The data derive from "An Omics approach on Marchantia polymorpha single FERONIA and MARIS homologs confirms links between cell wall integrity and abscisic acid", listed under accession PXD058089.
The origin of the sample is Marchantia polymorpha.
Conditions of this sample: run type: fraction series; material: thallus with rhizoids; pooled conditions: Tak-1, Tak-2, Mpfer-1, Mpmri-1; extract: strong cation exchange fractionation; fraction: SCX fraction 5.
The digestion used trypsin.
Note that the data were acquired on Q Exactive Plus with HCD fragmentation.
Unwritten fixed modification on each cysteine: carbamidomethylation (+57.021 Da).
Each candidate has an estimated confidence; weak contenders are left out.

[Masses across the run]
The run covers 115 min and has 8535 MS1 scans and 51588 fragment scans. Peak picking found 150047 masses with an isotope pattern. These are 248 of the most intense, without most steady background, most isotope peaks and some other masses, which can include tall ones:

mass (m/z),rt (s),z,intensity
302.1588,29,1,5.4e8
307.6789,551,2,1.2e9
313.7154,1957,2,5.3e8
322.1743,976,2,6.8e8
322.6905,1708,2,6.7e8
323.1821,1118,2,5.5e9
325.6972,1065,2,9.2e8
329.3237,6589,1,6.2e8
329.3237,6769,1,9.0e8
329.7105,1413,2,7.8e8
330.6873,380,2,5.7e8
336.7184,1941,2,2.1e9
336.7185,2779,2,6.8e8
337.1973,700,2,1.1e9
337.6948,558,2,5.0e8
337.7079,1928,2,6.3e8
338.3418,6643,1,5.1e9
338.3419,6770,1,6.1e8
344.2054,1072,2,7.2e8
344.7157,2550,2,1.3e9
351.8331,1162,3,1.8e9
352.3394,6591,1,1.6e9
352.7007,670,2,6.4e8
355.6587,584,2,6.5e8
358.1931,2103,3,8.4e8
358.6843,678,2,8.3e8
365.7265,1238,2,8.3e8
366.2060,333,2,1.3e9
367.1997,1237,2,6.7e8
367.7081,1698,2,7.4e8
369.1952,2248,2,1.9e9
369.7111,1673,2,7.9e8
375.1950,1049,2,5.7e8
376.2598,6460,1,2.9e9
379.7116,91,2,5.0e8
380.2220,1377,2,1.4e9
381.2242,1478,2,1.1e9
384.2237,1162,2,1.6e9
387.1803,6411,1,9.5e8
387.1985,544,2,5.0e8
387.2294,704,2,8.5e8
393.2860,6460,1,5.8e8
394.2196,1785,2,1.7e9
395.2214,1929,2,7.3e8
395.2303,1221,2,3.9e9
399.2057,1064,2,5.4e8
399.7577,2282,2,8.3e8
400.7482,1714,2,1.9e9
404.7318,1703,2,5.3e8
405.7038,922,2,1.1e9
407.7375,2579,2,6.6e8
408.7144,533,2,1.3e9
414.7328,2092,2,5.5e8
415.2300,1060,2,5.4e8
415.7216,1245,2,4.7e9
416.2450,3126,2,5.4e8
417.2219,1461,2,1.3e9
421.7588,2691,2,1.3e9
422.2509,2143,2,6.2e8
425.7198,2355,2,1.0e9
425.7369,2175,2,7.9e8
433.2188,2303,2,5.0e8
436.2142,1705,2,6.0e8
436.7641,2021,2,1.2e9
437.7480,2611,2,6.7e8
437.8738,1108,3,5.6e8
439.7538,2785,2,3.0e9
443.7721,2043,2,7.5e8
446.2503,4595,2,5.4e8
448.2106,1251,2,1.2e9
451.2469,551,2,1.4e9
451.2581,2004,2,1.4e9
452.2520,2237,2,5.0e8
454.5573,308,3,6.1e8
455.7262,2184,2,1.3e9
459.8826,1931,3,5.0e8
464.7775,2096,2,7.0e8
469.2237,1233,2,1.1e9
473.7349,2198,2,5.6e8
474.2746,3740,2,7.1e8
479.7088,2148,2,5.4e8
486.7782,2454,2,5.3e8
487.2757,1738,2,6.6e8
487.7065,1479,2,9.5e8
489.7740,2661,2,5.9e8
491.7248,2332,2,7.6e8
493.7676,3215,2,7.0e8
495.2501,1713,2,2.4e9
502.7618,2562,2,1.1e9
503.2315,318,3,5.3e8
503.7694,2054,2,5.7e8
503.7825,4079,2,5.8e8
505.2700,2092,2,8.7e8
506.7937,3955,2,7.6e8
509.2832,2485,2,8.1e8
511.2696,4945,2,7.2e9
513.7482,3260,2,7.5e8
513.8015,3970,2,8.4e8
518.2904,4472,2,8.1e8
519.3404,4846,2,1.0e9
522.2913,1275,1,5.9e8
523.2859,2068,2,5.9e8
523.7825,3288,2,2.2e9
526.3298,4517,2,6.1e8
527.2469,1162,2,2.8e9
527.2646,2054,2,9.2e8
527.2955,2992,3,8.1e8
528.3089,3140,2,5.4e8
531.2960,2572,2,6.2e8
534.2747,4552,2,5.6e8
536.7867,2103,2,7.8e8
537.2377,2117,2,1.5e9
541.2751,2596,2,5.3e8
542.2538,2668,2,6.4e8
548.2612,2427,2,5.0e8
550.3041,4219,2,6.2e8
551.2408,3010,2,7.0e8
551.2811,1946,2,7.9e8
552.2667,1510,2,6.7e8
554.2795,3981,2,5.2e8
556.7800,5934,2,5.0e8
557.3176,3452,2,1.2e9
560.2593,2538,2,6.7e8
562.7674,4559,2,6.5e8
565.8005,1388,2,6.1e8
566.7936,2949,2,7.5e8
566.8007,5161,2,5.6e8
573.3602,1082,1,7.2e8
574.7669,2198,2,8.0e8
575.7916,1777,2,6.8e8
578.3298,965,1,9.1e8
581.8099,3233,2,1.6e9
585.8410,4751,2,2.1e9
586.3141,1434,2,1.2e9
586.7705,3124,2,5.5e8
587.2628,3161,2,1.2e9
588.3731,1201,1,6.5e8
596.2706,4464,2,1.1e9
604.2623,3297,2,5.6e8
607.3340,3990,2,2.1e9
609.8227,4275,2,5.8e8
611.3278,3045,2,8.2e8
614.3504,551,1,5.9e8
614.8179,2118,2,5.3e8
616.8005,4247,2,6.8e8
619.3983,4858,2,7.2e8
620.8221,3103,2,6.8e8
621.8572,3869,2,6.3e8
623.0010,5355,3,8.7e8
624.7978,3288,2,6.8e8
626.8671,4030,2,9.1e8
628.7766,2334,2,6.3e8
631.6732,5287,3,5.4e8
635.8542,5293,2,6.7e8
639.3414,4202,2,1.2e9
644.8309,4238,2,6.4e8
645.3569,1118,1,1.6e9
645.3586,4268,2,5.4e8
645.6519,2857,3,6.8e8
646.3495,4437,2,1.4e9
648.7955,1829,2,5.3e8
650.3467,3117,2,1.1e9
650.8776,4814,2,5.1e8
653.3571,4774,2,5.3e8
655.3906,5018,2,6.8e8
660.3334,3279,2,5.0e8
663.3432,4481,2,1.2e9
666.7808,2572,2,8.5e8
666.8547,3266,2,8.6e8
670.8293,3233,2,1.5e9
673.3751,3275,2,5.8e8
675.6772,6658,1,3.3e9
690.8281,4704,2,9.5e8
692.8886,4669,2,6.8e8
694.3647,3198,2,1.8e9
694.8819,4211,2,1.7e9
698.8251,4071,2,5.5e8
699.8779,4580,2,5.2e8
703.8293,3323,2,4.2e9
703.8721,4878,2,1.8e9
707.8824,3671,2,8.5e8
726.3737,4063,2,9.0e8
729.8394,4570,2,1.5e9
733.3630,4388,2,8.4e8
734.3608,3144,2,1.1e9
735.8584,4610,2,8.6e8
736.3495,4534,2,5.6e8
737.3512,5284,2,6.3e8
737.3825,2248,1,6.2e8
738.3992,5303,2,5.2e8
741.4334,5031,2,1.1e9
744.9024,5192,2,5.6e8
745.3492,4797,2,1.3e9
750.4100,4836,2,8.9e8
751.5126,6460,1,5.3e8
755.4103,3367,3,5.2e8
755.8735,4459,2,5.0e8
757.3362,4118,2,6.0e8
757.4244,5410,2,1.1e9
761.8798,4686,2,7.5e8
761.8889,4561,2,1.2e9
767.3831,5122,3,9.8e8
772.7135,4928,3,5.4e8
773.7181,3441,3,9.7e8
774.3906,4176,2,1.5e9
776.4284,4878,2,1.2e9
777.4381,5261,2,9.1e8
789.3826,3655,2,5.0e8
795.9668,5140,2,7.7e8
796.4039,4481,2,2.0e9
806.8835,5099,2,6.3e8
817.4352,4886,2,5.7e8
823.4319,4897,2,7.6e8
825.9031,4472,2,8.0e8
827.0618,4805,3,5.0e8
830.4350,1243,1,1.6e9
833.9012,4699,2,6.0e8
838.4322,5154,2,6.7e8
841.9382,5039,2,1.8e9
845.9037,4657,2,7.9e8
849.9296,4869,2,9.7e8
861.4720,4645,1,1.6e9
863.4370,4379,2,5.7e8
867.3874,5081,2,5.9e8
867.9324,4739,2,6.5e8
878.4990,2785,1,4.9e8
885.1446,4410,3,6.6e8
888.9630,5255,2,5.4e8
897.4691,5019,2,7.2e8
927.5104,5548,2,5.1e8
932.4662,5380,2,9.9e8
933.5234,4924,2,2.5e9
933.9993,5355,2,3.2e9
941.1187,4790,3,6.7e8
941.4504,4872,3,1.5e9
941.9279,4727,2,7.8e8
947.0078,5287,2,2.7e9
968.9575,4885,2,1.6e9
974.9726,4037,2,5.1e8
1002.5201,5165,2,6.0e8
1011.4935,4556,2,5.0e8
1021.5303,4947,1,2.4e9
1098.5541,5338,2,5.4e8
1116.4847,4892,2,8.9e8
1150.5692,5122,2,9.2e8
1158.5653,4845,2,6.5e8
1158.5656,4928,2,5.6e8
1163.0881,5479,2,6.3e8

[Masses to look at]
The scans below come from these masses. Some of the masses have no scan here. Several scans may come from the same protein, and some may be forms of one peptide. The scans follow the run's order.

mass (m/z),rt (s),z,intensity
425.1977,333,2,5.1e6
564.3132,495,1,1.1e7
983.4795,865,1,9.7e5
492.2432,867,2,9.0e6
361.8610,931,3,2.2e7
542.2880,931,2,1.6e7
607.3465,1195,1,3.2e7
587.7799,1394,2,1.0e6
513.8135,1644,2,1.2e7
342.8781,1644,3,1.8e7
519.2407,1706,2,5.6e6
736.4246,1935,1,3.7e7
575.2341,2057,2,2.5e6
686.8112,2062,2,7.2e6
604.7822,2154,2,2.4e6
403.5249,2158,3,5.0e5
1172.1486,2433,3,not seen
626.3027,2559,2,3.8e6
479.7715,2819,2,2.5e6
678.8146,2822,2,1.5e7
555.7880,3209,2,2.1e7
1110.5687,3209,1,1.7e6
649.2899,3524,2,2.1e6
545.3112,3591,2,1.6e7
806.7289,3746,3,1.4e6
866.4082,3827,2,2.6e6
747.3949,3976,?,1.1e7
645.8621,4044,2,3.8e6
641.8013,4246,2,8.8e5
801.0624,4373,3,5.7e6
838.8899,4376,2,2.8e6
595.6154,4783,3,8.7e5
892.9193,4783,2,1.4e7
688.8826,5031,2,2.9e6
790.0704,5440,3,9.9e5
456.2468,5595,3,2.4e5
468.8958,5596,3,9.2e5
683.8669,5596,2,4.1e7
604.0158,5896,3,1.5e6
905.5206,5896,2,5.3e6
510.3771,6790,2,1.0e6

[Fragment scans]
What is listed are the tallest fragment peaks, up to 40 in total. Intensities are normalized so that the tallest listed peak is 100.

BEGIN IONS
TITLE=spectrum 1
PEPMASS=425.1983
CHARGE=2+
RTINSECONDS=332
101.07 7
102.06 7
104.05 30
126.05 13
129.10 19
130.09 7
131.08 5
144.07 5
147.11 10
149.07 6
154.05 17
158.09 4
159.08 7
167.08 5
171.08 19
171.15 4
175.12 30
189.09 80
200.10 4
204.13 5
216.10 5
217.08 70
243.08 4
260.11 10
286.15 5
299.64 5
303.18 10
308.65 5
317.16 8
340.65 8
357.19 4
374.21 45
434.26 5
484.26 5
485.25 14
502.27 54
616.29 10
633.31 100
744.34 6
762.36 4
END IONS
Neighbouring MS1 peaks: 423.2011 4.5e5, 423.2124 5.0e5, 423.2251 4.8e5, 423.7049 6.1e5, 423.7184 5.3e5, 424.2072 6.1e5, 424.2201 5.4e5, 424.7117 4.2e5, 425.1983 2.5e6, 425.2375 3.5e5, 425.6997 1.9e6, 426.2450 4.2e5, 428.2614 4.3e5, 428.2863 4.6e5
Top candidate: SEMQAQR, 99%
From: Amine oxidase (AXG93_1712s1460, A0A176W1A2)
What each peak is:
175.12: y1+
303.18: y2+
374.21: y3+
502.27: y4+
633.31: y5+
317.16: y5++
762.36: y6+
217.08: b2+
158.09: y1-NH3+
286.15: y2-NH3+
357.19: y3-NH3+
484.26: y4-H2O+
485.25: y4-NH3+
616.29: y5-NH3+
308.65: y5-NH3++
744.34: y6-H2O+
189.09: a2+
200.10: internal-QA
260.11: internal-MQ
101.07: Imm-Q
102.06: Imm-E
104.05: Imm-M

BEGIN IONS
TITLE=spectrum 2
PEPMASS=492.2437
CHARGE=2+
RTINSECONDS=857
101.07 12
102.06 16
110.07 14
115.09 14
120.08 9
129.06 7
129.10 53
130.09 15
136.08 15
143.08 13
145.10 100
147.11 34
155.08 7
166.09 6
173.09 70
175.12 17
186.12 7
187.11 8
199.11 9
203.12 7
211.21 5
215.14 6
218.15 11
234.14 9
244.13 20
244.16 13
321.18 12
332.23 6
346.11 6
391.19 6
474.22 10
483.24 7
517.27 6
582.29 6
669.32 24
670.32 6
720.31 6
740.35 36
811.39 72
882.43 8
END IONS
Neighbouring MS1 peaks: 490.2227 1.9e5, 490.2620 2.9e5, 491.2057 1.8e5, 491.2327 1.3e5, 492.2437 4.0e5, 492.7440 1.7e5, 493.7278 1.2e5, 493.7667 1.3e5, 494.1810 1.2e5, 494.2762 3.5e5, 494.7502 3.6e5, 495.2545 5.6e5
Top candidate: TAAASNFSSK, 99%
From: AAA+ ATPase domain-containing protein (AXG93_2742s1000, A0A176VGT3)
What each peak is:
147.11: y1+
234.14: y2+
321.18: y3+
582.29: y5+
669.32: y6+
740.35: y7+
811.39: y8+
882.43: y9+
173.09: b2+
244.13: b3+
129.10: y1-H2O+
130.09: y1-NH3+
155.08: b2-H2O+
145.10: a2+
483.24: precursor-H2O++
115.09: internal-AA-CO
143.08: internal-AA
120.08: Imm-F

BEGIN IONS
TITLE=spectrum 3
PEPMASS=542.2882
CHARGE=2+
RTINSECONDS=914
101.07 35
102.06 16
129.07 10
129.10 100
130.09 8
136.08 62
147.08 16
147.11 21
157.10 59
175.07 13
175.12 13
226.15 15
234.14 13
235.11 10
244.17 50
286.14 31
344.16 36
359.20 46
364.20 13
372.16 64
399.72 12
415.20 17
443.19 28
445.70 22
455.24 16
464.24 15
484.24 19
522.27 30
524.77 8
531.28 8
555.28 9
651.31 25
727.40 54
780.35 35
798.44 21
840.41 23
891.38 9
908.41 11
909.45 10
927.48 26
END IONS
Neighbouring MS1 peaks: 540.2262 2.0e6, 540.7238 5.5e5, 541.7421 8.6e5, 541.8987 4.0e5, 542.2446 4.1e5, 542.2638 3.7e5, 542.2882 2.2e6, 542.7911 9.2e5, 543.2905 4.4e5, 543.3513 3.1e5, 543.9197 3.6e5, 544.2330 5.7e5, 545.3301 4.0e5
Top candidate: GVEAPKEEPK, 99%
From: Uncharacterized protein (AXG93_1774s1050, A0A176W489)
What each peak is:
147.11: y1+
244.17: y2+
727.40: y6+
364.20: y6++
798.44: y7+
399.72: y7++
927.48: y8+
464.24: y8++
157.10: b2+
286.14: b3+
840.41: b8+
130.09: y1-NH3+
226.15: y2-H2O+
484.24: y4-H2O+
455.24: y8-H2O++
129.10: a2+
102.06: Imm-E

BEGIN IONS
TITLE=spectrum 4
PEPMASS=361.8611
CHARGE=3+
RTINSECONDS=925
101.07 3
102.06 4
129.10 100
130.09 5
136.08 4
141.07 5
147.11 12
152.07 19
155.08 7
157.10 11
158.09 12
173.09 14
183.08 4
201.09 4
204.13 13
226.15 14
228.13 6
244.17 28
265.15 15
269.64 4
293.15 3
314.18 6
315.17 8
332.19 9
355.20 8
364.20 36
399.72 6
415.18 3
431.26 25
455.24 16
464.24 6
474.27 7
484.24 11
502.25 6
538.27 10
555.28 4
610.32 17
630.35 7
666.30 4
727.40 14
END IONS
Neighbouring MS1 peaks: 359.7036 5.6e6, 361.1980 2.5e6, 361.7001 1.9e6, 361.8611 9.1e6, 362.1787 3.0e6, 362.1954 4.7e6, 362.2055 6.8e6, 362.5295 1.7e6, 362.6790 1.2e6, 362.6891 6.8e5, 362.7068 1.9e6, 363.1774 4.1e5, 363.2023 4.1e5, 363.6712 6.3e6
Same neutral mass as scan 3, in a different charge state and at about the same time. Recurring here: scan 3's b2+, y1+, y2+, y6+, y6++, y7++ and y8++.
Top candidate: GVEAPKEEPK, 99%
From: Uncharacterized protein (AXG93_1774s1050, A0A176W489)
What each peak is:
147.11: y1+
244.17: y2+
502.25: y4+
630.35: y5+
727.40: y6+
364.20: y6++
399.72: y7++
464.24: y8++
157.10: b2+
130.09: y1-NH3+
226.15: y2-H2O+
355.20: y3-H2O+
484.24: y4-H2O+
455.24: y8-H2O++
129.10: a2+
173.09: internal-EA-CO
183.08: internal-EA-H2O
201.09: internal-EA
102.06: Imm-E

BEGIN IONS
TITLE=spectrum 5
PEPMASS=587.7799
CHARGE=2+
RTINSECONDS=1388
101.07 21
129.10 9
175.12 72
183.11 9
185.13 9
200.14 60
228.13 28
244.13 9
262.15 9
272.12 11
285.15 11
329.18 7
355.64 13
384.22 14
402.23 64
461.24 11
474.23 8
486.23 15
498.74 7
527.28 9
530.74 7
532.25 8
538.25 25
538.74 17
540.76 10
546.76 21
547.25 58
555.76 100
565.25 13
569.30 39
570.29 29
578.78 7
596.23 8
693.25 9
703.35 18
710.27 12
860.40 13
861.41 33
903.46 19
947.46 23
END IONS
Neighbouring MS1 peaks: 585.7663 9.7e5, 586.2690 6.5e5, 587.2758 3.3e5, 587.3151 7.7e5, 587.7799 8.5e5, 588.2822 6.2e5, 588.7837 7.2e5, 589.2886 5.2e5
Top candidate: none found

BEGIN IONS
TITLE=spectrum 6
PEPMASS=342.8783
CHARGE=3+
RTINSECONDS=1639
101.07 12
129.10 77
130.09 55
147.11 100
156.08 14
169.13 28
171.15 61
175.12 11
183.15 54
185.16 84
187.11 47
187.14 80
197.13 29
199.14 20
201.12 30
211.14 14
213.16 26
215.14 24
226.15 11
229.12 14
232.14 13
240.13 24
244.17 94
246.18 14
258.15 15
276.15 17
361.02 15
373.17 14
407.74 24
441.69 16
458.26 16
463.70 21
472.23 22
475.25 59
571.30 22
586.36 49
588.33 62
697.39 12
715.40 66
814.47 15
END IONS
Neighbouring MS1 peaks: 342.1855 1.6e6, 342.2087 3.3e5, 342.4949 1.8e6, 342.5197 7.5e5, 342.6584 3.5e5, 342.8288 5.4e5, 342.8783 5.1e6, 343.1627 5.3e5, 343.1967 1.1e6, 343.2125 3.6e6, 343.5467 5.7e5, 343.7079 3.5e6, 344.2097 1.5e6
Top candidate: IVVEKDPVK, 99%
From: Photosystem I P700 chlorophyll a apoprotein A1 (psaA, P06406)
What each peak is:
147.11: y1+
246.18: y2+
458.26: y4+
586.36: y5+
715.40: y6+
814.47: y7+
407.74: y7++
213.16: b2+
129.10: y1-H2O+
130.09: y1-NH3+
697.39: y6-H2O+
185.16: a2+
373.17: internal-EKD

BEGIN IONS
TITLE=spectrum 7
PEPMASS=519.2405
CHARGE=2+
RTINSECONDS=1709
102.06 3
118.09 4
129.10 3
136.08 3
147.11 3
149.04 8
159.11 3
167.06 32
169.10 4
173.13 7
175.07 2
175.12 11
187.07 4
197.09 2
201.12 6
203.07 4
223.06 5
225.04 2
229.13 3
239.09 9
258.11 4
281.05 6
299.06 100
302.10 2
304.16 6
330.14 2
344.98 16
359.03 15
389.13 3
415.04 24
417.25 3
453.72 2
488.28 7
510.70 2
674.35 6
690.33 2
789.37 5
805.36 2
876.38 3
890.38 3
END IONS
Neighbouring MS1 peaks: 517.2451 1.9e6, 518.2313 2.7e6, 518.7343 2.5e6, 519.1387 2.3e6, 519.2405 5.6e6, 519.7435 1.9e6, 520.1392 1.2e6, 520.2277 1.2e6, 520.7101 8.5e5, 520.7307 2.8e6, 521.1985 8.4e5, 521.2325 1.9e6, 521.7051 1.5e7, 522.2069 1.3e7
Top candidate: not identified

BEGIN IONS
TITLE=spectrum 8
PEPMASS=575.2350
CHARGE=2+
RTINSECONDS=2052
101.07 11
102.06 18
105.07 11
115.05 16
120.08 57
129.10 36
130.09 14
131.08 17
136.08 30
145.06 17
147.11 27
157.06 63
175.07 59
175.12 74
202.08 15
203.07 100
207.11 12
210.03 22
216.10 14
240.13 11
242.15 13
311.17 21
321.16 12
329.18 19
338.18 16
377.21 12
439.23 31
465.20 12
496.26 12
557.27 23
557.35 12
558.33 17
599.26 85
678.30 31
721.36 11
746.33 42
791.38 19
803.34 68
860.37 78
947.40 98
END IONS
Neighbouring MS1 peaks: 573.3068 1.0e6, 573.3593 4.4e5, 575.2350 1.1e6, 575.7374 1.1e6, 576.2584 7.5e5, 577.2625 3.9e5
Top candidate: SDSGGFCTYR, 99%
From: Peptidase A1 domain-containing protein (AXG93_219s1010, A0A176WIN4)
What each peak is:
175.12: y1+
338.18: y2+
439.23: y3+
599.26: y4+
746.33: y5+
803.34: y6+
860.37: y7+
947.40: y8+
203.07: b2+
321.16: y2-NH3+
465.20: y8-H2O++
175.07: a2+
115.05: internal-GG
145.06: internal-SG
202.08: internal-SGG
120.08: Imm-F
136.08: Imm-Y

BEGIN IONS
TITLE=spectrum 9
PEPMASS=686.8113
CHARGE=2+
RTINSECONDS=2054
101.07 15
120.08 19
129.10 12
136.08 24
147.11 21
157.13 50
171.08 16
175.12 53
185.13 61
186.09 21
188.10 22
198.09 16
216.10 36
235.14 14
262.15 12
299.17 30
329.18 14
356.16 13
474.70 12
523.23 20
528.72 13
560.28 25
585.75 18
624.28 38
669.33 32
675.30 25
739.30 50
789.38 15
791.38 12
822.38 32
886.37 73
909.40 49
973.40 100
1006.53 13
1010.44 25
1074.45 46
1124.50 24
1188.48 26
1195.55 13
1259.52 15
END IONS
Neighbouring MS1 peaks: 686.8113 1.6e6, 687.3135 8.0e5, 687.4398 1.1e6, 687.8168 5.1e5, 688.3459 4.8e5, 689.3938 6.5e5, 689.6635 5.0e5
Top candidate: IANTSFDTNM(+15.99)SR, 99%
From: AAA+ ATPase domain-containing protein (AXG93_2742s1000, A0A176VGT3)
What each peak is:
175.12: y1+
262.15: y2+
523.23: y4+
624.28: y5+
739.30: y6+
886.37: y7+
973.40: y8+
1074.45: y9+
1259.52: y11+
185.13: b2+
299.17: b3+
560.28: y5-CH4SO+
675.30: y6-CH4SO+
822.38: y7-CH4SO+
909.40: y8-CH4SO+
528.72: y9-H2O++
1124.50: y10-CH4SO+
585.75: y10-H2O++
157.13: a2+
186.09: internal-AN
188.10: internal-NT-CO
198.09: internal-NT-H2O
216.10: internal-NT
120.08: Imm-F

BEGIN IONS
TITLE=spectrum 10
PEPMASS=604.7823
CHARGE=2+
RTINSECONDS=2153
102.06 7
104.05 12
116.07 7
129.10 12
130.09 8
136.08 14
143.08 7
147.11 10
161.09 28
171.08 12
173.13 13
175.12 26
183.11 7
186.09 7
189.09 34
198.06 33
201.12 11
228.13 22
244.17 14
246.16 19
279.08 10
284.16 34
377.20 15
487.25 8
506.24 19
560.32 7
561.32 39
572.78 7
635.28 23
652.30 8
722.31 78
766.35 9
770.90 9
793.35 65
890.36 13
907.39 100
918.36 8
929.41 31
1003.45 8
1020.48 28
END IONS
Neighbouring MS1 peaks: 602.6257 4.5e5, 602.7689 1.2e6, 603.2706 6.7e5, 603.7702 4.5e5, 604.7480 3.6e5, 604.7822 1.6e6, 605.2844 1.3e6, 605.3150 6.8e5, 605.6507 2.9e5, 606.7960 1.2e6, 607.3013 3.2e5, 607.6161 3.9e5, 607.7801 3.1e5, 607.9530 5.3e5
Top candidate: TSLNASEEAMR, 99%
From: Kinesin motor domain-containing protein (Mp_3g11030, A0AAF6AZK1)
What each peak is:
175.12: y1+
377.20: y3+
506.24: y4+
635.28: y5+
722.31: y6+
793.35: y7+
907.39: y8+
1020.48: y9+
189.09: b2+
487.25: b5+
890.36: y8-NH3+
1003.45: y9-NH3+
171.08: b2-H2O+
284.16: b3-H2O+
161.09: a2+
173.13: internal-SL-CO
183.11: internal-SL-H2O
186.09: internal-NA
201.12: internal-SL
228.13: internal-LN
102.06: Imm-E
104.05: Imm-M

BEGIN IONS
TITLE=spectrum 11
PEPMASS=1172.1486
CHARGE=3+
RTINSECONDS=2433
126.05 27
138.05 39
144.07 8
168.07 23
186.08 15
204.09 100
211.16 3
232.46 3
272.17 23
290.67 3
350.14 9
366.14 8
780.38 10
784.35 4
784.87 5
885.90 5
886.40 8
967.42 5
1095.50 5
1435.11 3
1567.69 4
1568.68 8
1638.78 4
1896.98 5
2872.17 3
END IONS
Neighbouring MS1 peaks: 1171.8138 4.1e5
Top candidate: no reliable match

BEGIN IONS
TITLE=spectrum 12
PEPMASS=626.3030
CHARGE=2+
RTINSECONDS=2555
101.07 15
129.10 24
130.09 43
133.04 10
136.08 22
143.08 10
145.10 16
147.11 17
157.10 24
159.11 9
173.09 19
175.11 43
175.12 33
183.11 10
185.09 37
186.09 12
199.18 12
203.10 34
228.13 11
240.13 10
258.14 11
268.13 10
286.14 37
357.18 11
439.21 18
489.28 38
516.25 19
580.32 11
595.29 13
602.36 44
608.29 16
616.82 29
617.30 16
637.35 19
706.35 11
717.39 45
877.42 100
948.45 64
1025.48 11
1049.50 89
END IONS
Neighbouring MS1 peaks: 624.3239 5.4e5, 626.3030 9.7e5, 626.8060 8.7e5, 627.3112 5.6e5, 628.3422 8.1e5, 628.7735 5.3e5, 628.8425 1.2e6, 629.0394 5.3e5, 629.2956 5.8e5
Top candidate: TTTACDLSLNR, 99%
From: AAA+ ATPase domain-containing protein (AXG93_2742s1000, A0A176VGT3)
What each peak is:
175.12: y1+
489.28: y4+
602.36: y5+
717.39: y6+
877.42: y7+
439.21: y7++
948.45: y8+
1049.50: y9+
203.10: b2+
516.25: y9-H2O++
185.09: b2-H2O+
286.14: b3-H2O+
357.18: b4-H2O+
175.11: a2+
145.10: internal-TA-CO
173.09: internal-TA
228.13: internal-LN
133.04: Imm-C(cam)

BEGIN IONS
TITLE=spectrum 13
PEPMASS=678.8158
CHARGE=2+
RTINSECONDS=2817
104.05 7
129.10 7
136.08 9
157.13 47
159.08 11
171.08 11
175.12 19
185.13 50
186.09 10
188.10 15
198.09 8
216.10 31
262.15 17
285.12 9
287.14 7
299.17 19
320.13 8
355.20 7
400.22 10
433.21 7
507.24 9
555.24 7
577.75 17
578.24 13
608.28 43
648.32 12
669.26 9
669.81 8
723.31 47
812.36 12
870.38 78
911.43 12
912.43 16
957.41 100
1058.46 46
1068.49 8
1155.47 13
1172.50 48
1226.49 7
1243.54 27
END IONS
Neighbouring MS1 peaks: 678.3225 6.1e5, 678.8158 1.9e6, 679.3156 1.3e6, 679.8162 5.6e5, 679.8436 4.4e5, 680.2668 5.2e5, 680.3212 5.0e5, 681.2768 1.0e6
Compared with scan 9, the neutral mass is about 15.99 Da lighter. Recurring here: that scan's b2+, b3+, y1+ and y2+. Shifted by that mass: that scan's y4+ to 507.24, y5+ to 608.28, y6+ to 723.31, y7+ to 870.38, y8+ to 957.41.
Top candidate: IANTSFDTNMSR, 99%
From: AAA+ ATPase domain-containing protein (AXG93_2742s1000, A0A176VGT3)
What each peak is:
175.12: y1+
262.15: y2+
507.24: y4+
608.28: y5+
723.31: y6+
870.38: y7+
957.41: y8+
1058.46: y9+
1172.50: y10+
1243.54: y11+
185.13: b2+
299.17: b3+
400.22: b4+
1155.47: y10-NH3+
577.75: y10-H2O++
578.24: y10-NH3++
157.13: a2+
669.81: precursor-H2O++
186.09: internal-AN
188.10: internal-NT-CO
198.09: internal-NT-H2O
216.10: internal-NT
287.14: internal-ANT
104.05: Imm-M

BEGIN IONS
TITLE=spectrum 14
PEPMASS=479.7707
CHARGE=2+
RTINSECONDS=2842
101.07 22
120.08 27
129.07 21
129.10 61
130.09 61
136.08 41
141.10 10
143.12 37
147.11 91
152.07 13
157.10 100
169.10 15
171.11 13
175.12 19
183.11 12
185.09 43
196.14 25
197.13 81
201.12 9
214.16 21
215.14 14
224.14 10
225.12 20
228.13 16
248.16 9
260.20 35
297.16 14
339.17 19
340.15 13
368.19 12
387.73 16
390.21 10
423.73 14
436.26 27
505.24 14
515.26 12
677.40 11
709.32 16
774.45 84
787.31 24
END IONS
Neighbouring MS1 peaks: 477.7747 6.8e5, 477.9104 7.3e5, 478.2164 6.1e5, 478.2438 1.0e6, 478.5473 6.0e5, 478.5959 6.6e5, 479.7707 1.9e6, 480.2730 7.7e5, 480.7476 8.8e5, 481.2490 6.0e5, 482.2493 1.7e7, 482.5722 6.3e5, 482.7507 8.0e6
Top candidate: SPPAQAFLK, 98%
From: AAA+ ATPase domain-containing protein (AXG93_2742s1000, A0A176VGT3)
What each peak is:
147.11: y1+
260.20: y2+
677.40: y6+
774.45: y7+
387.73: y7++
436.26: y8++
185.09: b2+
129.10: y1-H2O+
130.09: y1-NH3+
157.10: a2+
141.10: internal-PA-CO
169.10: internal-PA
297.16: internal-PAQ
368.19: internal-PAQA
515.26: internal-PAQAF
101.07: Imm-Q
120.08: Imm-F

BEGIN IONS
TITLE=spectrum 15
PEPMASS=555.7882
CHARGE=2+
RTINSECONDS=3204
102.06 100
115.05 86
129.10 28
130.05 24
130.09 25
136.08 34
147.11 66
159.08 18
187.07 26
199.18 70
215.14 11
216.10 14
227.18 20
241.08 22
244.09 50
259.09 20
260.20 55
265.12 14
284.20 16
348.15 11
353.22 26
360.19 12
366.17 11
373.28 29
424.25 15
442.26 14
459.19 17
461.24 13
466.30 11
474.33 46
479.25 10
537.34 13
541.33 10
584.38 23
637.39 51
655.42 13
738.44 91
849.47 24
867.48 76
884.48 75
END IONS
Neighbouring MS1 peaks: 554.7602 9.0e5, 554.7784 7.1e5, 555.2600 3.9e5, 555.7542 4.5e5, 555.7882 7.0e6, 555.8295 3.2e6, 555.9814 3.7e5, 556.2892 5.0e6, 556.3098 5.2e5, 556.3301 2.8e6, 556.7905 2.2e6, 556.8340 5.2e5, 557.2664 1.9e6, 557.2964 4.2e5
Top candidate: GGEETYTLLK, 99%
From: AAA+ ATPase domain-containing protein (AXG93_2742s1000, A0A176VGT3)
What each peak is:
147.11: y1+
260.20: y2+
373.28: y3+
474.33: y4+
637.39: y5+
738.44: y6+
867.48: y7+
115.05: b2+
244.09: b3+
129.10: y1-H2O+
130.09: y1-NH3+
849.47: y7-H2O+
216.10: a3+
159.08: internal-GE-CO
187.07: internal-GE
215.14: internal-TL
241.08: internal-EE-H2O
259.09: internal-EE
265.12: internal-TY
348.15: internal-TYT-H2O
366.17: internal-TYT
479.25: internal-TYTL
102.06: Imm-E
136.08: Imm-Y
Looks chimeric with: IIGGDAPGIVAK, charge 2, m/z 555.83; its peaks: b2+ 227.18, b3+ 284.20, y6+ 584.38, y7+ 655.42, y10+ 884.48

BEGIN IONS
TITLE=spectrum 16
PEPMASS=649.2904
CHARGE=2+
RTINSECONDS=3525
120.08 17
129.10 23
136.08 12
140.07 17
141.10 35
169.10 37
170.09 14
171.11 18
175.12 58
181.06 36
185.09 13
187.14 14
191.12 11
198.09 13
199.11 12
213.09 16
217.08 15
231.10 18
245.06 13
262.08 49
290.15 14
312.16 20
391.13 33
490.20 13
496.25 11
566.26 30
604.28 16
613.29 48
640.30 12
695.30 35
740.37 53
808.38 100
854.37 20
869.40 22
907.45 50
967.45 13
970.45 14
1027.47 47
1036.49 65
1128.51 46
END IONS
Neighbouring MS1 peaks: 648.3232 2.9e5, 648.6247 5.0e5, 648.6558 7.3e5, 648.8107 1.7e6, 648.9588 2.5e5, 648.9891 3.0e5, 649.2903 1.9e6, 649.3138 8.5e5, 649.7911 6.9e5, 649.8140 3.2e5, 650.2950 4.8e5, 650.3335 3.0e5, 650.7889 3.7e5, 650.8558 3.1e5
Top candidate: NM(+15.99)EVLEFEDR, 99%
From: Amine oxidase (AXG93_1712s1460, A0A176W1A2)
What each peak is:
175.12: y1+
290.15: y2+
566.26: y4+
695.30: y5+
808.38: y6+
907.45: y7+
1036.49: y8+
262.08: b2+
391.13: b3+
490.20: b4+
198.09: b2-CH4SO+
245.06: b2-NH3+
120.08: Imm-F

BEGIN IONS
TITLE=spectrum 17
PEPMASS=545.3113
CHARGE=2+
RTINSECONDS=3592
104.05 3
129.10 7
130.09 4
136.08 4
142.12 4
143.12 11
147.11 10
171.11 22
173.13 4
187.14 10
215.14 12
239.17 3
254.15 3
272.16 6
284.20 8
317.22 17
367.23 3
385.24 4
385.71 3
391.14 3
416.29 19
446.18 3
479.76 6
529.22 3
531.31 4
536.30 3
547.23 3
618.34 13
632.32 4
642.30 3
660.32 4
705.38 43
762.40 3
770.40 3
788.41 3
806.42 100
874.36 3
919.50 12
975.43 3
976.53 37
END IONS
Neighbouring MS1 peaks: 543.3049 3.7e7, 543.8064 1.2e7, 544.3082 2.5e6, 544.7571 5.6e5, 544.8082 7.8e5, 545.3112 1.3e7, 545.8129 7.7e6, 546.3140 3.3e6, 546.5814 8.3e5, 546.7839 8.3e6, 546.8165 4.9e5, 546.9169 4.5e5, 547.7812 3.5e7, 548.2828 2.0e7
Top candidate: LGITSSDVGIK, 99%
From: histidine--tRNA ligase (Mp_3g01430, A0AAF6AWB2)
What each peak is:
147.11: y1+
317.22: y3+
416.29: y4+
531.31: y5+
618.34: y6+
705.38: y7+
806.42: y8+
919.50: y9+
976.53: y10+
171.11: b2+
284.20: b3+
385.24: b4+
129.10: y1-H2O+
130.09: y1-NH3+
788.41: y8-H2O+
479.76: y10-H2O++
367.23: b4-H2O+
143.12: a2+
536.30: precursor-H2O++
187.14: internal-IT-CO
215.14: internal-IT
254.15: internal-GIT-H2O
272.16: internal-GIT
391.14: internal-TSSD

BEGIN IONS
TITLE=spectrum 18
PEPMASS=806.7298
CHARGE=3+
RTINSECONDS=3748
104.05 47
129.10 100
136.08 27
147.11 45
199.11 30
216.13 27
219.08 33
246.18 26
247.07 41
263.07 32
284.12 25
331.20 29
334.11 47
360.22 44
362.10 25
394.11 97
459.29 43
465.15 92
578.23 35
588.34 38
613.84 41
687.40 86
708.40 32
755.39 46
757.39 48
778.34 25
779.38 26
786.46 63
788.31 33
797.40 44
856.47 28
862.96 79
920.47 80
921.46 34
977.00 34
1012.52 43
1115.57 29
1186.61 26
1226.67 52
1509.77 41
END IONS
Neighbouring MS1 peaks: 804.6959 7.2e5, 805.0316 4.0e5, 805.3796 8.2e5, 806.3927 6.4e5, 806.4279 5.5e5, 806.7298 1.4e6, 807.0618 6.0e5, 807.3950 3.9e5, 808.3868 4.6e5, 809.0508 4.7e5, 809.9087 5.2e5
Top candidate: M(+15.99)DMAIDSKPGEPTNQVVEVNVK via the M+1 peak, 75%; else MDM(+15.99)AIDSKPGEPTNQVVEVNVK via the M+1 peak, 25%
From: Amine oxidase (AXG93_1712s1460, A0A176W1A2)
What each peak is (first sequence):
147.11: y1+
246.18: y2+
360.22: y3+
459.29: y4+
588.34: y5+
687.40: y6+
786.46: y7+
1226.67: y11+
613.84: y11++
1509.77: y14+
755.39: y14++
862.96: y16++
920.47: y17++
977.00: y18++
1012.52: y19++
263.07: b2+
394.11: b3+
465.15: b4+
578.23: b5+
129.10: y1-H2O+
199.11: internal-PT
216.13: internal-SK
219.08: internal-DM-CO
247.07: internal-DM
284.12: internal-PGE
104.05: Imm-M

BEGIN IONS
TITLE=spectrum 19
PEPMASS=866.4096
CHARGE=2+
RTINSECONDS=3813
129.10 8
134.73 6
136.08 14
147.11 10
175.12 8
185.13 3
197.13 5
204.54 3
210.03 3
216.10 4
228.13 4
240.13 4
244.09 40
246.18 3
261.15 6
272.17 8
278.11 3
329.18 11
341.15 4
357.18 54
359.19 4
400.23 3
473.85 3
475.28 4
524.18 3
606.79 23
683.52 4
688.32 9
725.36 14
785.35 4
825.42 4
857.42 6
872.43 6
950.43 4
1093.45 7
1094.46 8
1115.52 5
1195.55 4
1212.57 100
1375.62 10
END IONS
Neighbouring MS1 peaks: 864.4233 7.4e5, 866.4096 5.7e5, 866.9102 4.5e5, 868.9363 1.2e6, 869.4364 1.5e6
Top candidate: NELYPGGEFPNQNPR, 98%
From: Amine oxidase (AXG93_1712s1460, A0A176W1A2)
What each peak is:
175.12: y1+
272.17: y2+
725.36: y6+
872.43: y7+
1115.52: y10+
1212.57: y11+
606.79: y11++
1375.62: y12+
688.32: y12++
244.09: b2+
357.18: b3+
1195.55: y11-NH3+
216.10: a2+
329.18: a3+
341.15: internal-PGGE
136.08: Imm-Y

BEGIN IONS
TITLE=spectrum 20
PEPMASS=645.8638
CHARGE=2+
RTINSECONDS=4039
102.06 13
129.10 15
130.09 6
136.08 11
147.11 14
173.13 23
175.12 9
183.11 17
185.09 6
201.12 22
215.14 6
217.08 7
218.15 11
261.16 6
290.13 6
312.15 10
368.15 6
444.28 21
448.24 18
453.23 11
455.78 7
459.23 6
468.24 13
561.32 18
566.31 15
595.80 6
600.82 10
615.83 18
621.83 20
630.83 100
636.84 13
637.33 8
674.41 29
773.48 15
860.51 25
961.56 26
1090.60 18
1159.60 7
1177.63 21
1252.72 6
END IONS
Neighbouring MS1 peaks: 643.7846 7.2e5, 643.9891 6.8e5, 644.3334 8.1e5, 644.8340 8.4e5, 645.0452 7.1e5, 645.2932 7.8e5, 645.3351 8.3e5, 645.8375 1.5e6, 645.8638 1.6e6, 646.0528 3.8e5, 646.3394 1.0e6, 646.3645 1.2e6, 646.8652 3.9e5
Top candidate: LSETSVLLTEAK, 99%
From: Kinesin motor domain-containing protein (Mp_3g11030, A0AAF6AZK1)
What each peak is:
147.11: y1+
218.15: y2+
448.24: y4+
561.32: y5+
674.41: y6+
773.48: y7+
860.51: y8+
961.56: y9+
1090.60: y10+
1177.63: y11+
201.12: b2+
129.10: y1-H2O+
130.09: y1-NH3+
183.11: b2-H2O+
312.15: b3-H2O+
173.13: a2+
215.14: internal-LT
217.08: internal-SE
102.06: Imm-E

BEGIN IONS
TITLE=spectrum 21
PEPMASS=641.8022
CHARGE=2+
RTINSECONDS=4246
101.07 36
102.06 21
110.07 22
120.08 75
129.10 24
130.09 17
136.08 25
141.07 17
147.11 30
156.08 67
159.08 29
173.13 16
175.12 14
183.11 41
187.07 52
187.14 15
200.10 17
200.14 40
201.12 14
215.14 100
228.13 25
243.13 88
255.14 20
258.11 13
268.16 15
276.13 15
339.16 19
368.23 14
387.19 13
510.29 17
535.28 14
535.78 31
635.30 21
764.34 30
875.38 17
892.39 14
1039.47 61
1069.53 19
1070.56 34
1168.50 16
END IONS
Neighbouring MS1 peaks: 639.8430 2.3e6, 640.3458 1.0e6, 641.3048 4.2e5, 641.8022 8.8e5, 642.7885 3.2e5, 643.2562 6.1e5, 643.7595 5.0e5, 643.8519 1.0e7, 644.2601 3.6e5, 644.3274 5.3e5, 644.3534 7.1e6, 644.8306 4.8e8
Top candidate: IEFQEMVEEK via the M+1 peak, 90%
From: Kinesin motor domain-containing protein (Mp_3g11030, A0AAF6AZK1)
What each peak is:
147.11: y1+
635.30: y5+
764.34: y6+
892.39: y7+
1039.47: y8+
1168.50: y9+
243.13: b2+
129.10: y1-H2O+
130.09: y1-NH3+
387.19: y3-H2O+
875.38: y7-NH3+
215.14: a2+
258.11: internal-QE
276.13: internal-FQ
101.07: Imm-Q
102.06: Imm-E
120.08: Imm-F

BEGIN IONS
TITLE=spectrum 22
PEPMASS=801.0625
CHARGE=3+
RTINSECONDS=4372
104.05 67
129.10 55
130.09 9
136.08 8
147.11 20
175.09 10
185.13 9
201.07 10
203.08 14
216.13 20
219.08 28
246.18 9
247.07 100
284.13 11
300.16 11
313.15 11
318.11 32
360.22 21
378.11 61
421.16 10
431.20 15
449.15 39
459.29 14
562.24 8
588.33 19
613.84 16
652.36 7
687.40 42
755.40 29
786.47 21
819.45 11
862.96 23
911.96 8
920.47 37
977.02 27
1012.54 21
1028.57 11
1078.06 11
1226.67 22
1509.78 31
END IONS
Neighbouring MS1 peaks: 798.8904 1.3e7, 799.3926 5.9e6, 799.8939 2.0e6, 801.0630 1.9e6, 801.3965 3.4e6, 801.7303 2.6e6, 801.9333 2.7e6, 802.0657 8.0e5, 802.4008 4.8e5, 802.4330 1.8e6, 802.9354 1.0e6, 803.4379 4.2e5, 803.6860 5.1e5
Top candidate: MDMAIDSKPGEPTNQVVEVNVK, 99%
From: Amine oxidase (AXG93_1712s1460, A0A176W1A2)
What each peak is:
147.11: y1+
246.18: y2+
360.22: y3+
459.29: y4+
588.33: y5+
687.40: y6+
786.47: y7+
1028.57: y9+
1226.67: y11+
613.84: y11++
1509.78: y14+
755.40: y14++
819.45: y15++
862.96: y16++
920.47: y17++
977.02: y18++
1012.54: y19++
1078.06: y20++
247.07: b2+
378.11: b3+
449.15: b4+
562.24: b5+
129.10: y1-H2O+
130.09: y1-NH3+
911.96: y17-NH3++
219.08: a2+
421.16: a4+
175.09: internal-MA-CO
185.13: internal-AI
203.08: internal-MA
216.13: internal-SK
284.13: internal-PGE
300.16: internal-AID
313.15: internal-PTN
318.11: internal-DMA
431.20: internal-DMAI
104.05: Imm-M

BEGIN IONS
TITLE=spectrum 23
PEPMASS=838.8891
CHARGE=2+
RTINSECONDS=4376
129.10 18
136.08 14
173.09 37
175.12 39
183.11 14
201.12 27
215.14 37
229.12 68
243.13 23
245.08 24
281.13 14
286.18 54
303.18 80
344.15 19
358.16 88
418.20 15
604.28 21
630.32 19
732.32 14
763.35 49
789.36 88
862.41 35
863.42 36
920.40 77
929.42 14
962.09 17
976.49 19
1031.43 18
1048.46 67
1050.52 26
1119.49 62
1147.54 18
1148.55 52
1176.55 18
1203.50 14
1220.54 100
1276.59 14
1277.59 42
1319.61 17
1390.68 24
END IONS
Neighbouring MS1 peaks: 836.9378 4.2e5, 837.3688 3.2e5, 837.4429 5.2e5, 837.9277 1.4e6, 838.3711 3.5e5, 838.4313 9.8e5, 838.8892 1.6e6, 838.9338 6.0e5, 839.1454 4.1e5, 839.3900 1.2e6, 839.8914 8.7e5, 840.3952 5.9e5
Top candidate: LDEVTAQMGQWDQR, 99%
From: Kinesin motor domain-containing protein (Mp_3g11030, A0AAF6AZK1)
What each peak is:
175.12: y1+
303.18: y2+
418.20: y3+
604.28: y4+
789.36: y6+
920.40: y7+
1048.46: y8+
1119.49: y9+
1220.54: y10+
1319.61: y11+
229.12: b2+
358.16: b3+
1031.43: y8-NH3+
201.12: a2+
245.08: internal-DE
344.15: internal-DEV
Looks chimeric with: TAIIEGDIVGGTCVNR, charge 2, m/z 837.93; its peaks: b2+ 173.09, b3+ 286.18, y7+ 763.35, y8+ 862.41, y12+ 1276.59

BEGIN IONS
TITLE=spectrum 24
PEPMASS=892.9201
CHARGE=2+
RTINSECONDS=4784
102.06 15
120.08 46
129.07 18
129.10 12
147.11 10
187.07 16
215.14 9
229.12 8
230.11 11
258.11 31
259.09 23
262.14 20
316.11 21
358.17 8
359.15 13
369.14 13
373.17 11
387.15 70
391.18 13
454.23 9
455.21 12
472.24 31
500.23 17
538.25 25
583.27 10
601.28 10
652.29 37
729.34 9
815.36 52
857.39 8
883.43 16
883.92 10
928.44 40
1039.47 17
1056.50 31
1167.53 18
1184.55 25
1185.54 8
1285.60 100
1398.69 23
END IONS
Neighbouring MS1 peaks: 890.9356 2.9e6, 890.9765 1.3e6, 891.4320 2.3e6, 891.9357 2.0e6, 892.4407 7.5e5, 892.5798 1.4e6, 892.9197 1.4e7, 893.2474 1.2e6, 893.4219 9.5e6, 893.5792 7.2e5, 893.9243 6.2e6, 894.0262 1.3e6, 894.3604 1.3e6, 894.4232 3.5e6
Top candidate: AGEEITQQLYNFEDK, 99%
From: histidine--tRNA ligase (Mp_3g01430, A0AAF6AWB2)
What each peak is:
147.11: y1+
262.14: y2+
391.18: y3+
538.25: y4+
652.29: y5+
815.36: y6+
928.44: y7+
1056.50: y8+
1184.55: y9+
1285.60: y10+
1398.69: y11+
129.07: b2+
258.11: b3+
387.15: b4+
500.23: b5+
601.28: b6+
729.34: b7+
857.39: b8+
129.10: y1-H2O+
373.17: y3-H2O+
1039.47: y8-NH3+
1167.53: y9-NH3+
369.14: b4-H2O+
583.27: b6-H2O+
230.11: a3+
359.15: a4+
472.24: a5+
883.92: precursor-H2O++
187.07: internal-GE
215.14: internal-IT
259.09: internal-EE
316.11: internal-GEE
358.17: internal-TQQ
102.06: Imm-E
120.08: Imm-F

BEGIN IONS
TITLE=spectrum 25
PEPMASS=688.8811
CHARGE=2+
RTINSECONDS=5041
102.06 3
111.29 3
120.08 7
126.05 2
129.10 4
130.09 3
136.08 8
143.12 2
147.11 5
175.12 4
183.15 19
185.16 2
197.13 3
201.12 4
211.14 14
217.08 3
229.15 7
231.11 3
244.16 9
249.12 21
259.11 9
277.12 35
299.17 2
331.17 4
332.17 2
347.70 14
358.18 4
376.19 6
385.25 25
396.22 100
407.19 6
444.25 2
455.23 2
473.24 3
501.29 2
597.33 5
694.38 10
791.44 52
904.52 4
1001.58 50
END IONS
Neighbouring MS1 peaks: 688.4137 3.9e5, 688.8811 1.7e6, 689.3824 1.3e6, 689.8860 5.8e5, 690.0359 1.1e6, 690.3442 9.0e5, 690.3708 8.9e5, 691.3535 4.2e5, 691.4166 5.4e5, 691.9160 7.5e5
Top candidate: EFVPLPPPDPLR, 99%
From: Amine oxidase (AXG93_1712s1460, A0A176W1A2)
What each peak is:
175.12: y1+
385.25: y3+
597.33: y5+
694.38: y6+
347.70: y6++
791.44: y7+
396.22: y7++
904.52: y8+
1001.58: y9+
501.29: y9++
277.12: b2+
376.19: b3+
473.24: b4+
444.25: y8-NH3++
259.11: b2-H2O+
358.18: b3-H2O+
455.23: b4-H2O+
102.06: a1+
249.12: a2+
183.15: internal-PL-CO
197.13: internal-VP
211.14: internal-PL
407.19: internal-PPPD
120.08: Imm-F

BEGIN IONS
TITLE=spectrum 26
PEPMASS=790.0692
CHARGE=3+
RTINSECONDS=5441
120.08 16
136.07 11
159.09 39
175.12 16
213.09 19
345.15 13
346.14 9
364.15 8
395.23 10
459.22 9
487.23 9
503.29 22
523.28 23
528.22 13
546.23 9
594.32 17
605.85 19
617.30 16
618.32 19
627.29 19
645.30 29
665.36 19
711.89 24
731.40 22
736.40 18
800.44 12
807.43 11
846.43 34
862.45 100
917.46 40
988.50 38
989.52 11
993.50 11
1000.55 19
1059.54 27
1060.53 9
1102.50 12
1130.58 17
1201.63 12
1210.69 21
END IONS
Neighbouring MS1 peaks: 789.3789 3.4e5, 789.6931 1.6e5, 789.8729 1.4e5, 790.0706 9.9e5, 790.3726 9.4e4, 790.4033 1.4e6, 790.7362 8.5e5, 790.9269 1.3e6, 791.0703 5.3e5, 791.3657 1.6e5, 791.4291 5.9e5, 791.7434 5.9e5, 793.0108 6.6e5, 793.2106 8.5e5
Top candidate: SAWSGGVPPSLQAAAAADLDSLQR, 99%
From: AAA+ ATPase domain-containing protein (AXG93_2742s1000, A0A176VGT3)
What each peak is:
175.12: y1+
503.29: y4+
618.32: y5+
731.40: y6+
846.43: y7+
917.46: y8+
988.50: y9+
1059.54: y10+
1130.58: y11+
1201.63: y12+
862.45: y17++
345.15: b3+
546.23: b6+
645.30: b7+
528.22: b6-H2O+
627.29: b7-H2O+
617.30: a7+
395.23: internal-PPSL
523.28: internal-PPSLQ
594.32: internal-PPSLQA
159.09: Imm-W

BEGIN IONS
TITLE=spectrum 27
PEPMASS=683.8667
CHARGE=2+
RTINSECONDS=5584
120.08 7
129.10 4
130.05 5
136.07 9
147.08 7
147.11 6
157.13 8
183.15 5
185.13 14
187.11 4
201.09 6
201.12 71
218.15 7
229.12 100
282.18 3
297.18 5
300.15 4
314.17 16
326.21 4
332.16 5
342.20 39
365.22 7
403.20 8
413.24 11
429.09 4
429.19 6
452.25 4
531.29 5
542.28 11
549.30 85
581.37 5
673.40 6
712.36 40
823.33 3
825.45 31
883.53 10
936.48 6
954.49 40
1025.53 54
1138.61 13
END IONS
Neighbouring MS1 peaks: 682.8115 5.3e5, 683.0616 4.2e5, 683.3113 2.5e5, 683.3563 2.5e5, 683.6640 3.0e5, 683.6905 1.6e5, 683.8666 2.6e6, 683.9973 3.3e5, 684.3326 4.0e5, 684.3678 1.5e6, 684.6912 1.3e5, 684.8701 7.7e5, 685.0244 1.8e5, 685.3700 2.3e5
Top candidate: DLLAELYPSFAK, 99%
From: Photosystem I P700 chlorophyll a apoprotein A1 (psaA, P06406)
What each peak is:
147.11: y1+
218.15: y2+
365.22: y3+
452.25: y4+
549.30: y5+
712.36: y6+
825.45: y7+
954.49: y8+
1025.53: y9+
1138.61: y10+
229.12: b2+
342.20: b3+
413.24: b4+
542.28: b5+
129.10: y1-H2O+
531.29: y5-H2O+
936.48: y8-H2O+
201.12: a2+
157.13: internal-LA-CO
185.13: internal-LA
201.09: internal-AE
332.16: internal-PSF
403.20: internal-PSFA
120.08: Imm-F
136.07: Imm-Y

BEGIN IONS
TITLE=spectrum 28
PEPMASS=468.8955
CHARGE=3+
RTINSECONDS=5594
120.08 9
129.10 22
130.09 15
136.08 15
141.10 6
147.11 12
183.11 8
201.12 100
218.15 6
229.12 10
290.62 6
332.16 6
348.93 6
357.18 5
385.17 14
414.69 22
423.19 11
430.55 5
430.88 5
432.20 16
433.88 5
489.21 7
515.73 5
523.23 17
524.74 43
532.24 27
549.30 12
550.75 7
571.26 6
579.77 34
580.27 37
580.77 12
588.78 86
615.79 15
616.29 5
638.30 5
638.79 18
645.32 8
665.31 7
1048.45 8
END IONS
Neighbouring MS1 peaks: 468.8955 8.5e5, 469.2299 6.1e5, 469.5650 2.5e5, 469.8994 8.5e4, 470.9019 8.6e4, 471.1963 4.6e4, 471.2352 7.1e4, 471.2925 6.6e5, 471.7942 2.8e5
Compared with scan 27, this peptide measures about 37.95 Da heavier. Shared peaks include scan 27's b2+, y1+, y2+ and y5+.
Top candidate: DLLAELYPSFAK and a calcium ion in place of two protons (+37.947 Da), position not fixed by the fragments, 90%
From: Photosystem I P700 chlorophyll a apoprotein A1 (psaA, P06406)
What each peak is:
147.11: y1+
218.15: y2+
183.11: y3++
549.30: y5+
532.24: y9++
588.78: y10++
645.32: y11++
430.55: y11+++
229.12: b2+
129.10: y1-H2O+
130.09: y1-NH3+
523.23: y9-H2O++
579.77: y10-H2O++
201.12: a2+
332.16: internal-PSF
120.08: Imm-F
136.08: Imm-Y
430.88: y11+++ isotope
580.27: y10-H2O++ isotope

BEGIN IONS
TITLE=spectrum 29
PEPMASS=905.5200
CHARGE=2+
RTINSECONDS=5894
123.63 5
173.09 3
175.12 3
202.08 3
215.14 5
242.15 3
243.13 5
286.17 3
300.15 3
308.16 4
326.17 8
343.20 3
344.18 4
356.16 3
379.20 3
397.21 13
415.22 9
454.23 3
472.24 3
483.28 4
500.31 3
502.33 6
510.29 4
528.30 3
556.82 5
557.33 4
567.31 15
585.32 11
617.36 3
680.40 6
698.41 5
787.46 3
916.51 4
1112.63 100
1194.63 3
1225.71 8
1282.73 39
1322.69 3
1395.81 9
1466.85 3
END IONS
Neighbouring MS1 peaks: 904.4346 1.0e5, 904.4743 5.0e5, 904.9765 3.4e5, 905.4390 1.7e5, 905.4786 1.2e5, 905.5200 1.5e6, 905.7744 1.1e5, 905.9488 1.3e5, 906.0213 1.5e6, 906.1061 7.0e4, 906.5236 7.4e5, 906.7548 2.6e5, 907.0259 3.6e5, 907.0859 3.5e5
Top candidate: ELTALGLPVEAVDTILR, 99%
From: histidine--tRNA ligase (Mp_3g01430, A0AAF6AWB2)
What each peak is:
175.12: y1+
502.33: y4+
617.36: y5+
787.46: y7+
916.51: y8+
1112.63: y10+
556.82: y10++
1225.71: y11+
1282.73: y12+
1395.81: y13+
1466.85: y14+
243.13: b2+
344.18: b3+
415.22: b4+
528.30: b5+
585.32: b6+
698.41: b7+
326.17: b3-H2O+
397.21: b4-H2O+
510.29: b5-H2O+
567.31: b6-H2O+
680.40: b7-H2O+
215.14: a2+
500.31: a5+
557.33: a6+
173.09: internal-TA
242.15: internal-ALG
286.17: internal-LTA
300.15: internal-VEA
343.20: internal-TALG

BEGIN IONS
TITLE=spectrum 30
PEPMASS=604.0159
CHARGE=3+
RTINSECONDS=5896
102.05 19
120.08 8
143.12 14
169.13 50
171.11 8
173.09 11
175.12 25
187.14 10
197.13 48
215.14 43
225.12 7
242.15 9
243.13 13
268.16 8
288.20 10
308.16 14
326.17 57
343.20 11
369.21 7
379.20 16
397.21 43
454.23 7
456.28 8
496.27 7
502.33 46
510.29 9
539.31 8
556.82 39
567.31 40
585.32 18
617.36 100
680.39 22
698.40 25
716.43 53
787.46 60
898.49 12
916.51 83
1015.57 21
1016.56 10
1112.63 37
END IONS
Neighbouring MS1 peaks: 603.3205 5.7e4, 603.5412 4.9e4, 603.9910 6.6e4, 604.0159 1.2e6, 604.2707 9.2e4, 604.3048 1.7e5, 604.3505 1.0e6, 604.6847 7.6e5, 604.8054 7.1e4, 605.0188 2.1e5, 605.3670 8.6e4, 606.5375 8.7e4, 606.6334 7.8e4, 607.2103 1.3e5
The same neutral mass as scan 29, at another charge and at about the same time. Recurring here: that scan's b7+, y1+, y4+, y5+, y7+, y8+, y10+ and y10++.
Top candidate: ELTALGLPVEAVDTILR, 99%
From: histidine--tRNA ligase (Mp_3g01430, A0AAF6AWB2)
What each peak is:
175.12: y1+
288.20: y2+
502.33: y4+
617.36: y5+
716.43: y6+
787.46: y7+
916.51: y8+
1015.57: y9+
1112.63: y10+
556.82: y10++
243.13: b2+
585.32: b6+
698.40: b7+
898.49: y8-H2O+
225.12: b2-H2O+
326.17: b3-H2O+
397.21: b4-H2O+
510.29: b5-H2O+
567.31: b6-H2O+
680.39: b7-H2O+
102.05: a1+
215.14: a2+
143.12: internal-LG-CO
169.13: internal-PV-CO
171.11: internal-LG
173.09: internal-TA
197.13: internal-PV
242.15: internal-ALG
268.16: internal-GLP
343.20: internal-TALG
496.27: internal-PVEAV

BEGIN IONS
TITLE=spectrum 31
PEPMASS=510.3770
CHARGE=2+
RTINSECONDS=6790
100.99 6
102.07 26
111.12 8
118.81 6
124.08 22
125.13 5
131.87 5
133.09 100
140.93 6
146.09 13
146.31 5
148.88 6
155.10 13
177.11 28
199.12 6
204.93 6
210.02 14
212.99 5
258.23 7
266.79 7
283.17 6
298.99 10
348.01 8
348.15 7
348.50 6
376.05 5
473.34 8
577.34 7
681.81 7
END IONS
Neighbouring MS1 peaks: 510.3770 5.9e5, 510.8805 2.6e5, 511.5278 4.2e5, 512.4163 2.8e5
Top candidate: unidentified

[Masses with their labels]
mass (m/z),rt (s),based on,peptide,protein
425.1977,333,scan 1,SEMQAQR,Amine oxidase (A0A176W1A2)
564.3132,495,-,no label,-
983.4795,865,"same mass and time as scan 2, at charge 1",TAAASNFSSK,AAA+ ATPase domain-containing protein (A0A176VGT3)
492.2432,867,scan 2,TAAASNFSSK,AAA+ ATPase domain-containing protein (A0A176VGT3)
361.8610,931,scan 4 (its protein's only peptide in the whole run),GVEAPKEEPK,Uncharacterized protein (A0A176W489) (rests on one peptide)
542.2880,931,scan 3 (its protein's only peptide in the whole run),GVEAPKEEPK,Uncharacterized protein (A0A176W489) (rests on one peptide)
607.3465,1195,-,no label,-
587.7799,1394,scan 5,no label,-
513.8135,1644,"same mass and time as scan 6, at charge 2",IVVEKDPVK,psaA
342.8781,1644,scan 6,IVVEKDPVK,psaA
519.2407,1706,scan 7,no label,-
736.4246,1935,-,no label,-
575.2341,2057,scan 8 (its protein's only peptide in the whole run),SDSGGFCTYR,Peptidase A1 domain-containing protein (A0A176WIN4) (rests on one peptide)
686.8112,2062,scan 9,IANTSFDTNM(+15.99)SR,AAA+ ATPase domain-containing protein (A0A176VGT3)
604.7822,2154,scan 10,TSLNASEEAMR,Kinesin motor domain-containing protein (A0AAF6AZK1)
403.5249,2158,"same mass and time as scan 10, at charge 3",TSLNASEEAMR,Kinesin motor domain-containing protein (A0AAF6AZK1)
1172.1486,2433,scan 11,no label,-
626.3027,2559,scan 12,TTTACDLSLNR,AAA+ ATPase domain-containing protein (A0A176VGT3)
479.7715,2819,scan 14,SPPAQAFLK,AAA+ ATPase domain-containing protein (A0A176VGT3)
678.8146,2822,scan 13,IANTSFDTNMSR,AAA+ ATPase domain-containing protein (A0A176VGT3)
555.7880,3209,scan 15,GGEETYTLLK,AAA+ ATPase domain-containing protein (A0A176VGT3)
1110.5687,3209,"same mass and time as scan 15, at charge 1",GGEETYTLLK,AAA+ ATPase domain-containing protein (A0A176VGT3)
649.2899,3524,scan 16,NM(+15.99)EVLEFEDR,Amine oxidase (A0A176W1A2)
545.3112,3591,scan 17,LGITSSDVGIK,histidine--tRNA ligase (A0AAF6AWB2)
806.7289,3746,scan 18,M(+15.99)DMAIDSKPGEPTNQVVEVNVK via the M+1 peak (site uncertain),Amine oxidase (A0A176W1A2)
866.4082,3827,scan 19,NELYPGGEFPNQNPR,Amine oxidase (A0A176W1A2)
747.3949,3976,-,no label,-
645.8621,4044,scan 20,LSETSVLLTEAK,Kinesin motor domain-containing protein (A0AAF6AZK1)
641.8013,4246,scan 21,IEFQEMVEEK via the M+1 peak,Kinesin motor domain-containing protein (A0AAF6AZK1)
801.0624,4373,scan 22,MDMAIDSKPGEPTNQVVEVNVK,Amine oxidase (A0A176W1A2)
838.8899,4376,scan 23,LDEVTAQMGQWDQR,Kinesin motor domain-containing protein (A0AAF6AZK1)
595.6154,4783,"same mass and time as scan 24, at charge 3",AGEEITQQLYNFEDK,histidine--tRNA ligase (A0AAF6AWB2)
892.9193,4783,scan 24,AGEEITQQLYNFEDK,histidine--tRNA ligase (A0AAF6AWB2)
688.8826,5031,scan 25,EFVPLPPPDPLR,Amine oxidase (A0A176W1A2)
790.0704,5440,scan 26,SAWSGGVPPSLQAAAAADLDSLQR,AAA+ ATPase domain-containing protein (A0A176VGT3)
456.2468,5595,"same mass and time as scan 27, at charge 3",DLLAELYPSFAK,psaA
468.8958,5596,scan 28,DLLAELYPSFAK + a calcium ion in place of two protons (+37.947 Da) (site open),psaA
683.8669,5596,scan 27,DLLAELYPSFAK,psaA
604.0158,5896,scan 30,ELTALGLPVEAVDTILR,histidine--tRNA ligase (A0AAF6AWB2)
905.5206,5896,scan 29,ELTALGLPVEAVDTILR,histidine--tRNA ligase (A0AAF6AWB2)
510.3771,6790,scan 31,no label,-

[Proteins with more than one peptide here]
- Scans 1, 16, 18, 19, 22 and 25: 5 peptides of Amine oxidase (AXG93_1712s1460, A0A176W1A2). These scans cover residues 303-324, 563-584, 607-613 and 677-691 of its 789 residues.
- Scans 2, 9, 12, 13, 14, 15 and 26: 6 peptides of AAA+ ATPase domain-containing protein (AXG93_2742s1000, A0A176VGT3). These scans cover residues 119-127, 188-211, 236-245, 367-377, 531-540 and 608-619 of its 649 residues.
- Scans 6, 27 and 28: 2 peptides of Photosystem I P700 chlorophyll a apoprotein A1 (psaA, P06406). These scans cover residues 12-20 and 245-256 of its 750 residues.
- Scans 10, 20, 21 and 23: 4 peptides of Kinesin motor domain-containing protein (Mp_3g11030, A0AAF6AZK1). These scans cover residues 584-593, 726-739, 969-980 and 1194-1204 of its 2117 residues.
- Scans 17, 24, 29 and 30: 3 peptides of histidine--tRNA ligase (Mp_3g01430, A0AAF6AWB2). These scans cover residues 157-171, 253-263 and 305-321 of its 1857 residues.